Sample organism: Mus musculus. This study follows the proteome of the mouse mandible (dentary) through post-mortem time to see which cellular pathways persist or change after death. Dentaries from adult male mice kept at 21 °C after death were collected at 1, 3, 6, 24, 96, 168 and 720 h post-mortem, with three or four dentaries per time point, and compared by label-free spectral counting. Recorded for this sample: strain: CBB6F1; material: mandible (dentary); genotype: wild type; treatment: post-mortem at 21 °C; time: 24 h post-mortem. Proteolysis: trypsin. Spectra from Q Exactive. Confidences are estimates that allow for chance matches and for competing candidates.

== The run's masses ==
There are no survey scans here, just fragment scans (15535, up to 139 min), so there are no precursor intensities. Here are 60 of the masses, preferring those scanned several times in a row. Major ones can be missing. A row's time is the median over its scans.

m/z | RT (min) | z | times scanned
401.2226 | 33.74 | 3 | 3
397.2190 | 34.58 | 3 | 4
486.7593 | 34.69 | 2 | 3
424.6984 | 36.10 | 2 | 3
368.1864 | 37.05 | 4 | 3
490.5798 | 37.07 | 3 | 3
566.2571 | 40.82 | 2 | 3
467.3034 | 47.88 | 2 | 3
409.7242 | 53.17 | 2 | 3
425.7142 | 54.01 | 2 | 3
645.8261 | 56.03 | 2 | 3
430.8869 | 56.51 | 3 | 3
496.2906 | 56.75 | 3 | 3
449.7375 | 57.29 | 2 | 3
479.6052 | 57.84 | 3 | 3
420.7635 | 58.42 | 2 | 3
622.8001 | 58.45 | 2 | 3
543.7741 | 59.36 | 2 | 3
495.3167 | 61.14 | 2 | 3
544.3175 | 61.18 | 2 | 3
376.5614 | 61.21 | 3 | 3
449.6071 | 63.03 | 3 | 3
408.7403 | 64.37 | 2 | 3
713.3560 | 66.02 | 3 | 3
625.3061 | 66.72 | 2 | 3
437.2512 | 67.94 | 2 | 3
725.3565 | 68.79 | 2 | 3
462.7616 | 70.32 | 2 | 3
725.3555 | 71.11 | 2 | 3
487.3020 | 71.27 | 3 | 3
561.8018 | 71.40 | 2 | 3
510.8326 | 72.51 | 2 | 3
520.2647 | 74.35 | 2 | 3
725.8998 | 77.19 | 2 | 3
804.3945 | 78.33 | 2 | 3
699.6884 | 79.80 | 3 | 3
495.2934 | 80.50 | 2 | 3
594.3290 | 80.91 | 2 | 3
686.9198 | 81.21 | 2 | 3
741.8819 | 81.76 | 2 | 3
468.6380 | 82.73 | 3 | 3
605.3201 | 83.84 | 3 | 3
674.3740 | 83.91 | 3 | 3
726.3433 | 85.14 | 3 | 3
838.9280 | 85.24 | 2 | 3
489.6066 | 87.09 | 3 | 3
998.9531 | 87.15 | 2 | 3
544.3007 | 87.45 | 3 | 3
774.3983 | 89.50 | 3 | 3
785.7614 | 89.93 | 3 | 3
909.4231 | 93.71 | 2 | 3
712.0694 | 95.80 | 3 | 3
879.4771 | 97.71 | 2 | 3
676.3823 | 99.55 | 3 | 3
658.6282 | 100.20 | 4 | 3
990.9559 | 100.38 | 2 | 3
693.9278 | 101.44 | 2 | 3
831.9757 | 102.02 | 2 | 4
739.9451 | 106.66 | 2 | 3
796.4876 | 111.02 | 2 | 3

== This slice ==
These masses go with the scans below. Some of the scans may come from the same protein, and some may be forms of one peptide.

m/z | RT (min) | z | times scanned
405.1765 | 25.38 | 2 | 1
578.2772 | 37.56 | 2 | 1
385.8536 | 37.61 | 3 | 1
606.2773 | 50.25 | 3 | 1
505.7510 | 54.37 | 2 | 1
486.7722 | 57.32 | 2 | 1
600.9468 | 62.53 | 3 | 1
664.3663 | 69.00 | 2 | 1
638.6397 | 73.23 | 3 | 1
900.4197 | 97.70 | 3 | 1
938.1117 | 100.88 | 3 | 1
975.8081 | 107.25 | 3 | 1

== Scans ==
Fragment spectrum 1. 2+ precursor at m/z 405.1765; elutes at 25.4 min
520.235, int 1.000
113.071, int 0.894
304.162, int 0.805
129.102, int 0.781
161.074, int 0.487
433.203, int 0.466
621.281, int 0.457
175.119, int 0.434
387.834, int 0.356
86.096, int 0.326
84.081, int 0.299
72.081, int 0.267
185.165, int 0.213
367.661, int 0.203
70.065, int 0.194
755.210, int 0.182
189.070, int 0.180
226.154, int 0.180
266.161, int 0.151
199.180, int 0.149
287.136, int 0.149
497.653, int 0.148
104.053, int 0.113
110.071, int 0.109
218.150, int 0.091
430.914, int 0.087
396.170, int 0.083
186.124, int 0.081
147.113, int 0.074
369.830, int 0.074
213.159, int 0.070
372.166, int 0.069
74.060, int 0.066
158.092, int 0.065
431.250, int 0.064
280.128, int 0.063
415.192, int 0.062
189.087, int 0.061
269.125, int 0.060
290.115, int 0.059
Candidates:
#1 GMTSEER 99%
Ion assignments: {"74.060": "immonium T", "104.053": "immonium M", "158.092": "y1-NH3", "161.074": "a2", "175.119": "y1", "189.070": "b2", "189.087": "int. TS", "287.136": "y2-NH3", "290.115": "b3", "304.162": "y2", "367.661": "y6-H2O++", "396.170": "p-H2O++", "415.192": "y3-H2O", "433.203": "y3", "520.235": "y4", "621.281": "y5"}

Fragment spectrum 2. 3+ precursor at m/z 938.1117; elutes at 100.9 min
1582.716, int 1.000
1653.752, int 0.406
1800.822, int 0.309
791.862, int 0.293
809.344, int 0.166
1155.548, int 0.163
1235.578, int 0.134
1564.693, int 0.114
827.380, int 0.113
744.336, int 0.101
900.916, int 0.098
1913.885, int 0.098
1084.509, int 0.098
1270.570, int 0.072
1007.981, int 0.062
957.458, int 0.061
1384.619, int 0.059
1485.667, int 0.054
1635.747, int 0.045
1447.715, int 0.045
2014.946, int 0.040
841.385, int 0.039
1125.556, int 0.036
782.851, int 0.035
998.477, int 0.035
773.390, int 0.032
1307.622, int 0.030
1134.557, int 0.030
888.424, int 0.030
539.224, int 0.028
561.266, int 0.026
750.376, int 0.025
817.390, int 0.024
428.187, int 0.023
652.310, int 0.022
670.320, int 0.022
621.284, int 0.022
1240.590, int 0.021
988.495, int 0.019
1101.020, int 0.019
Candidates:
#1 LTQPGDWTLFAPTNDAFKGMTSEER 99%
Ion assignments: {"621.284": "y5", "670.320": "int. PGDWTL", "782.851": "y14-H2O++", "791.862": "y14++", "809.344": "y7", "827.380": "y15++", "900.916": "y16++", "957.458": "y17++", "1007.981": "y18++", "1084.509": "y9", "1101.020": "y19++", "1155.548": "y10", "1235.578": "y22++", "1270.570": "y11", "1384.619": "y12", "1485.667": "y13", "1564.693": "y14-H2O", "1582.716": "y14", "1635.747": "y15-H2O", "1653.752": "y15", "1800.822": "y16", "2014.946": "y18"}

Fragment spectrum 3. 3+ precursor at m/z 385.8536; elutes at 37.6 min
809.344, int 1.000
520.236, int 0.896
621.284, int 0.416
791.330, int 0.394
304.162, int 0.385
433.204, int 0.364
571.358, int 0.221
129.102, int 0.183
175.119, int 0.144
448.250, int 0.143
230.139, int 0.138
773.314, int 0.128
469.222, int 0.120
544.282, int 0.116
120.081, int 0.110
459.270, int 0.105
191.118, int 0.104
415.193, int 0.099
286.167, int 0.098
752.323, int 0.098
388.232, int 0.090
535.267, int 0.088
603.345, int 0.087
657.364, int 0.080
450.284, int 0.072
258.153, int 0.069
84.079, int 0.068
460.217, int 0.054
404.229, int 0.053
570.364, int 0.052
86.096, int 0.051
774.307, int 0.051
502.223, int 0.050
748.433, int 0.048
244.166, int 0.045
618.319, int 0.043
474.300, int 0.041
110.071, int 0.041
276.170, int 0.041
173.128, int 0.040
Compared with scan 1, the neutral mass is about 346.20 Da heavier. The peaks in common include that scan's y1, y2, y3, y4 and y5. Moved by the same mass: scan 1's b2 to 535.267 (b5 here).
Candidates:
#1 AFKGMTSEER 99%
Ion assignments: {"120.081": "immonium F", "175.119": "y1", "191.118": "a2", "276.170": "int. FK", "304.162": "y2", "404.229": "b4", "415.193": "y3-H2O", "433.204": "y3", "460.217": "y8-H2O++", "469.222": "y8++", "502.223": "y4-H2O", "520.236": "y4", "535.267": "b5", "621.284": "y5", "752.323": "y6", "791.330": "y7-H2O", "809.344": "y7"}

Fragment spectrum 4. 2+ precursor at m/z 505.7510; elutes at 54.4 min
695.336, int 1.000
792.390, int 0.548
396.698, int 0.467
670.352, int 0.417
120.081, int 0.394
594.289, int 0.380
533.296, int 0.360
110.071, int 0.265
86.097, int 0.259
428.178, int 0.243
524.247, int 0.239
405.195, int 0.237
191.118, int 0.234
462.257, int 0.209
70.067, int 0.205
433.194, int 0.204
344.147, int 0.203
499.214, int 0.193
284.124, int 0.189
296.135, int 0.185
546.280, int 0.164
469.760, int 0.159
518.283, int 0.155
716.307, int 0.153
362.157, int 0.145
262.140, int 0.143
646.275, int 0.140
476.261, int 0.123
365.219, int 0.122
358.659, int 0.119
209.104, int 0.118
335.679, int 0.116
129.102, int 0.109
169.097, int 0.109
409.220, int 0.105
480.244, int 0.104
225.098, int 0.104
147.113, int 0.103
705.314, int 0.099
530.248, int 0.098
Candidates:
#1 FAPTNDAFK 99%
Ion assignments: {"70.067": "immonium P", "120.081": "immonium F", "129.102": "y1-H2O", "147.113": "y1", "169.097": "int. AP", "191.118": "a2", "365.219": "y3", "396.698": "y7++", "428.178": "int. PTND", "480.244": "y4", "499.214": "int. PTNDA", "594.289": "y5", "695.336": "y6", "792.390": "y7"}

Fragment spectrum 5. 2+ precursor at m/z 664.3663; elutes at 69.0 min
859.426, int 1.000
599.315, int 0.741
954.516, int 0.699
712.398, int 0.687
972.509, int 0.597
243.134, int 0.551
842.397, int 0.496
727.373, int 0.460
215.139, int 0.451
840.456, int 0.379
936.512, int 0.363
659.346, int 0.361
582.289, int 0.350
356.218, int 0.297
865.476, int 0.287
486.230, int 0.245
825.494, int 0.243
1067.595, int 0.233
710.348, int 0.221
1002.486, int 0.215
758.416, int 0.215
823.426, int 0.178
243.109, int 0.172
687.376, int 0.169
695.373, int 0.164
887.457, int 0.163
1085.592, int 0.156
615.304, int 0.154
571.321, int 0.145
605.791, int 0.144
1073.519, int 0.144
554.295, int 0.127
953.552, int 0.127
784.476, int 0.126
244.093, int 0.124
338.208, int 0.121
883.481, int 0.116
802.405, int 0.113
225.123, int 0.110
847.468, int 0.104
Candidates:
#1 ELLIGDKNALQN 99%
Ion assignments: {"215.139": "a2", "225.123": "b2-H2O", "243.109": "y2-H2O", "243.134": "b2", "244.093": "y2-NH3", "338.208": "b3-H2O", "356.218": "b3", "687.376": "y6", "802.405": "y7", "842.397": "y8-NH3", "859.426": "y8", "865.476": "b8-H2O", "883.481": "b8", "936.512": "b9-H2O", "954.516": "b9", "972.509": "y9", "1067.595": "b10", "1085.592": "y10"}

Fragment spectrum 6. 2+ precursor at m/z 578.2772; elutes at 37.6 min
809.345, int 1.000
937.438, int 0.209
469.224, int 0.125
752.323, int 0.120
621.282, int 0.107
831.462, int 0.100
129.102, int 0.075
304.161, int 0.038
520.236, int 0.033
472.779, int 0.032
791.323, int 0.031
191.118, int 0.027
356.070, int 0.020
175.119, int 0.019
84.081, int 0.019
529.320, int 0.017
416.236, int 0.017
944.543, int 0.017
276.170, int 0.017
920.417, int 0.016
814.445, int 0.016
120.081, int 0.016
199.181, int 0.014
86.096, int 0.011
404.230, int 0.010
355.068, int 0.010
The same neutral mass as scan 3, in a different charge state and at about the same time. Shared peaks include that scan's b4, y1, y2, y4, y5, y6, y7 and y8++.
Candidates:
#1 AFKGMTSEER 99%
Ion assignments: {"84.081": "immonium K-NH3", "120.081": "immonium F", "175.119": "y1", "191.118": "a2", "276.170": "int. FK", "304.161": "y2", "404.230": "b4", "469.224": "y8++", "520.236": "y4", "621.282": "y5", "752.323": "y6", "809.345": "y7", "920.417": "y8-NH3", "937.438": "y8"}

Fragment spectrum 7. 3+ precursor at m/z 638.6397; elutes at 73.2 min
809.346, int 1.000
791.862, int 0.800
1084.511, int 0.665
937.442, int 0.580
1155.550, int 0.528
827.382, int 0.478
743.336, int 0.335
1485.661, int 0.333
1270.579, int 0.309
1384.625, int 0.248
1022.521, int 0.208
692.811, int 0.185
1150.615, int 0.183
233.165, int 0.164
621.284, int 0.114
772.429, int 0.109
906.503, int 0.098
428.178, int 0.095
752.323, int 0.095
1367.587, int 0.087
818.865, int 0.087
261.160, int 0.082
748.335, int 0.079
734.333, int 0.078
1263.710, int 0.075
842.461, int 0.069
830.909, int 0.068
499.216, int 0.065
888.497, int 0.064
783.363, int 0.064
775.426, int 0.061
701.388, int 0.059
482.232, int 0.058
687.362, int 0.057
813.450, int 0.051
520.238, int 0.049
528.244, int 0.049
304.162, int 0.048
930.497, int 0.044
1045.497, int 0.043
Against scan 6, this peptide measures about 758.36 Da heavier. The peaks in common include scan 6's y2, y4, y5, y6, y7 and y8.
Candidates:
#1 LFAPTNDAFKGMTSEER 99%
Ion assignments: {"233.165": "a2", "261.160": "b2", "304.162": "y2", "428.178": "int. PTND", "499.216": "int. PTNDA", "520.238": "y4", "528.244": "y14+++", "621.284": "y5", "692.811": "y12++", "734.333": "y13-H2O++", "743.336": "y13++", "752.323": "y6", "791.862": "y14++", "809.346": "y7", "818.865": "y15-NH3++", "827.382": "y15++", "937.442": "y8", "1084.511": "y9", "1155.550": "y10", "1270.579": "y11", "1367.587": "y12-NH3", "1384.625": "y12", "1485.661": "y13"}

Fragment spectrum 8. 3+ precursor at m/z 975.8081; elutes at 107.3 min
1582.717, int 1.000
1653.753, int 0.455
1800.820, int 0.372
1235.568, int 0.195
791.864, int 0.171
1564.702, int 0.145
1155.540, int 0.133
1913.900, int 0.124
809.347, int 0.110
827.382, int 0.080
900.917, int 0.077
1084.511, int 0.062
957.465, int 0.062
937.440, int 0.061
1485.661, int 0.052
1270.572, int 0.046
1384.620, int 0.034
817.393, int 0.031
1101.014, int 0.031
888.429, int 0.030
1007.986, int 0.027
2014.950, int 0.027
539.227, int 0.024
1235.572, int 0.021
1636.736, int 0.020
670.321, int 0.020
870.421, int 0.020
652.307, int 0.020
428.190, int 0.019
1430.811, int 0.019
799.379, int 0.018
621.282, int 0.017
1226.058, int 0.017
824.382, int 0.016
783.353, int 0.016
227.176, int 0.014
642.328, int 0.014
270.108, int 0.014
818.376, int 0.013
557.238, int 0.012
Against scan 2, the neutral mass is about 113.09 Da heavier. The peaks in common include that scan's y15++, y16, y16++, y17++, y18, y18++, y19++ and y22++.
Candidates:
#1 LLTQPGDWTLFAPTNDAFKGMTSEER 99%
Ion assignments: {"227.176": "b2", "270.108": "int. PGD", "557.238": "int. PGDWT", "621.282": "y5", "670.321": "int. PGDWTL", "783.353": "y14-NH3++", "791.864": "y14++", "809.347": "y7", "818.376": "y15-H2O++", "827.382": "y15++", "900.917": "y16++", "937.440": "y8", "957.465": "y17++", "1007.986": "y18++", "1084.511": "y9", "1101.014": "y19++", "1155.540": "y10", "1235.572": "y22++", "1270.572": "y11", "1384.620": "y12", "1485.661": "y13", "1564.702": "y14-H2O", "1582.717": "y14", "1636.736": "y15-NH3", "1653.753": "y15", "1800.820": "y16", "1913.900": "y17", "2014.950": "y18"}

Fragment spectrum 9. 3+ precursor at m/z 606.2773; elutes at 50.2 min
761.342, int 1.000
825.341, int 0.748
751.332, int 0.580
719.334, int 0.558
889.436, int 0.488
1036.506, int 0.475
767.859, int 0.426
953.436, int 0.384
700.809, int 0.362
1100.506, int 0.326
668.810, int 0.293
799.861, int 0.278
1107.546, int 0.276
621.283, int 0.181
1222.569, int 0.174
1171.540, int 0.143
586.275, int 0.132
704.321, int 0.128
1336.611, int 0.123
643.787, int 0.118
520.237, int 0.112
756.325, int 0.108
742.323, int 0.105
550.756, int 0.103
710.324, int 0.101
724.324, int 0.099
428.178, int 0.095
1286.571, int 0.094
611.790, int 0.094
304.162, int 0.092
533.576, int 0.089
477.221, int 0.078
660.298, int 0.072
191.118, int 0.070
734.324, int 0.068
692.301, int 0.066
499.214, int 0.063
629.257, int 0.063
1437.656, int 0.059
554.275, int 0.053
Compared with scan 7, this peptide measures about 97.09 Da lighter. Shared peaks include that scan's y2, y4 and y5.
Candidates:
#1 FAPTNDAFKGM(ox)TSEER 99%
Ion assignments: {"191.118": "a2", "304.162": "y2", "428.178": "int. PTND", "477.221": "y8++", "499.214": "int. PTNDA", "520.237": "y4", "533.576": "y14+++", "550.756": "y9++", "554.275": "y10-CH4SO++", "586.275": "y10++", "611.790": "y11-CH4SO++", "621.283": "y5", "629.257": "b6-NH3", "643.787": "y11++", "668.810": "y12-CH4SO++", "692.301": "y12-NH3++", "700.809": "y12++", "704.321": "y6-CH4SO", "719.334": "y13-CH4SO++", "742.323": "y13-H2O++", "751.332": "y13++", "761.342": "y7-CH4SO", "767.859": "y14-CH4SO++", "799.861": "y14++", "825.341": "y7", "889.436": "y8-CH4SO", "953.436": "y8", "1036.506": "y9-CH4SO", "1100.506": "y9", "1107.546": "y10-CH4SO", "1171.540": "y10", "1222.569": "y11-CH4SO", "1286.571": "y11", "1336.611": "y12-CH4SO", "1437.656": "y13-CH4SO"}

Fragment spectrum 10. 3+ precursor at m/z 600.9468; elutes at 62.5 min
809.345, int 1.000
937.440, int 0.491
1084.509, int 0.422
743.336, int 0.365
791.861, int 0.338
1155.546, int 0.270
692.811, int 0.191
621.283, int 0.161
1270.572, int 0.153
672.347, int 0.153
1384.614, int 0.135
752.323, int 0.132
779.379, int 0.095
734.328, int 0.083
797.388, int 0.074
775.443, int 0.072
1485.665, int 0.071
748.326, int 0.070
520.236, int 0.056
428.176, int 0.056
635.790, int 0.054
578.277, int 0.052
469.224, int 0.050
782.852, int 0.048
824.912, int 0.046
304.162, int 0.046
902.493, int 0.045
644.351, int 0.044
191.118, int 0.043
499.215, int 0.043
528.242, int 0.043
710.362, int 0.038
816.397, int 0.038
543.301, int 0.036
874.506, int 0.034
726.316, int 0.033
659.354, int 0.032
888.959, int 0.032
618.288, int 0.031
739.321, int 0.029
Relative to scan 9, the neutral mass is about 15.99 Da lighter. The peaks in common include that scan's y2, y4 and y5. Shifted by that mass, divided by the ion's charge: scan 9's y7 to 809.345, y8 to 937.440, y8++ to 469.224, y9 to 1084.509, y10 to 1155.546.
Candidates:
#1 FAPTNDAFKGMTSEER 99%
Ion assignments: {"191.118": "a2", "304.162": "y2", "428.176": "int. PTND", "469.224": "y8++", "499.215": "int. PTNDA", "520.236": "y4", "528.242": "y14+++", "578.277": "y10++", "621.283": "y5", "635.790": "y11++", "692.811": "y12++", "743.336": "y13++", "752.323": "y6", "782.852": "y14-H2O++", "791.861": "y14++", "809.345": "y7", "937.440": "y8", "1084.509": "y9", "1155.546": "y10", "1270.572": "y11", "1384.614": "y12", "1485.665": "y13"}

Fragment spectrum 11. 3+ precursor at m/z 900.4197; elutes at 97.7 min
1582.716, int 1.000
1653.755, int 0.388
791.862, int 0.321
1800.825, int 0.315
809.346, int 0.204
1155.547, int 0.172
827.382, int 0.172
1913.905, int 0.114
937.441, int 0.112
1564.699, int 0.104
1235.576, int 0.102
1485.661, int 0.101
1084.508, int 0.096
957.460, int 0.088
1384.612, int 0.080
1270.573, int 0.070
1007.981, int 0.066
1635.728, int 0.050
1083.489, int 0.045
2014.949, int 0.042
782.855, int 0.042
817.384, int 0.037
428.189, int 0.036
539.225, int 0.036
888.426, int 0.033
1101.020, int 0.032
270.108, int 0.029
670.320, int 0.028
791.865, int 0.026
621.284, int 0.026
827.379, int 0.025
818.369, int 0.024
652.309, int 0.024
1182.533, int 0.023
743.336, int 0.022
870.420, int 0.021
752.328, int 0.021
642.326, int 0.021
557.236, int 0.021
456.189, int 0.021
Compared with scan 2, this peptide measures about 113.08 Da lighter. Shared peaks include scan 2's y15, y15++, y16, y17++, y18, y18++, y19++ and y22++.
Candidates:
#1 TQPGDWTLFAPTNDAFKGMTSEER 99%
Ion assignments: {"270.108": "int. PGD", "456.189": "int. PGDW", "557.236": "int. PGDWT", "621.284": "y5", "670.320": "int. PGDWTL", "743.336": "y13++", "752.328": "y6", "782.855": "y14-H2O++", "791.862": "y14++", "809.346": "y7", "818.369": "y15-H2O++", "827.382": "y15++", "937.441": "y8", "957.460": "y17++", "1007.981": "y18++", "1084.508": "y9", "1101.020": "y19++", "1155.547": "y10", "1235.576": "y22++", "1270.573": "y11", "1384.612": "y12", "1485.661": "y13", "1564.699": "y14-H2O", "1582.716": "y14", "1653.755": "y15", "1800.825": "y16", "1913.905": "y17", "2014.949": "y18"}

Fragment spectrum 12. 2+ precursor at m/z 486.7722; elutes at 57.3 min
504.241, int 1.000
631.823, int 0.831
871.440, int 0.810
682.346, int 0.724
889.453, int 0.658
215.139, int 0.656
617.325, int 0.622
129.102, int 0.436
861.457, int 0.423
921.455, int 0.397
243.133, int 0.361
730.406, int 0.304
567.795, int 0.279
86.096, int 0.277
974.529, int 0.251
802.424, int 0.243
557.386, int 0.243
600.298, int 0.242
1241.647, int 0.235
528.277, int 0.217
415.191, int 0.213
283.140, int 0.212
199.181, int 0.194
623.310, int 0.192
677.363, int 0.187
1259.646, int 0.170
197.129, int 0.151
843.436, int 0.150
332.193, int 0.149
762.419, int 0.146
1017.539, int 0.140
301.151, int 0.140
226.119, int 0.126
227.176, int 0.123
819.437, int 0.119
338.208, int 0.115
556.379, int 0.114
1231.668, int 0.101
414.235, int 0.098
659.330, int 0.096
Compared with scan 5, the neutral mass is about 355.19 Da lighter. The peaks in common include scan 5's b2. Shifted by that mass: scan 5's y6 to 332.193 (y3 here), y8 to 504.241 (y5 here), y9 to 617.325 (y6 here), y10 to 730.406 (y7 here).
Candidates:
#1 ELLIGDKNA 99%
Ion assignments: {"86.096": "immonium L/I", "215.139": "a2", "243.133": "b2", "301.151": "int. GDK", "332.193": "y3", "338.208": "b3-H2O", "414.235": "int. IGDK", "415.191": "int. GDKN", "504.241": "y5", "600.298": "y6-NH3", "617.325": "y6", "730.406": "y7"}

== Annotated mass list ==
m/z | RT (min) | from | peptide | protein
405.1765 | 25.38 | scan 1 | GMTSEER | Postn
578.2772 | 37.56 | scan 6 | AFKGMTSEER | Postn
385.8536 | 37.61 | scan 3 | AFKGMTSEER | Postn
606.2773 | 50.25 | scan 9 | FAPTNDAFKGM(ox)TSEER | Postn
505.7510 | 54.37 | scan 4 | FAPTNDAFK | Postn
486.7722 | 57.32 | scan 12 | ELLIGDKNA | Postn
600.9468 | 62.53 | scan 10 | FAPTNDAFKGMTSEER | Postn
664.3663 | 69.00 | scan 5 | ELLIGDKNALQN | Postn
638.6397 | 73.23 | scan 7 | LFAPTNDAFKGMTSEER | Postn
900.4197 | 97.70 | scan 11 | TQPGDWTLFAPTNDAFKGMTSEER | Postn
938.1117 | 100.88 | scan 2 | LTQPGDWTLFAPTNDAFKGMTSEER | Postn
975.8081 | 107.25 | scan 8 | LLTQPGDWTLFAPTNDAFKGMTSEER | Postn

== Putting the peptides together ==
- Scans 1, 2, 3, 4, 5, 6, 7, 8, 9, 10, 11 and 12: 10 peptides of Periostin (Postn, Q62009). These scans cover residues 526-563 of its 838 residues.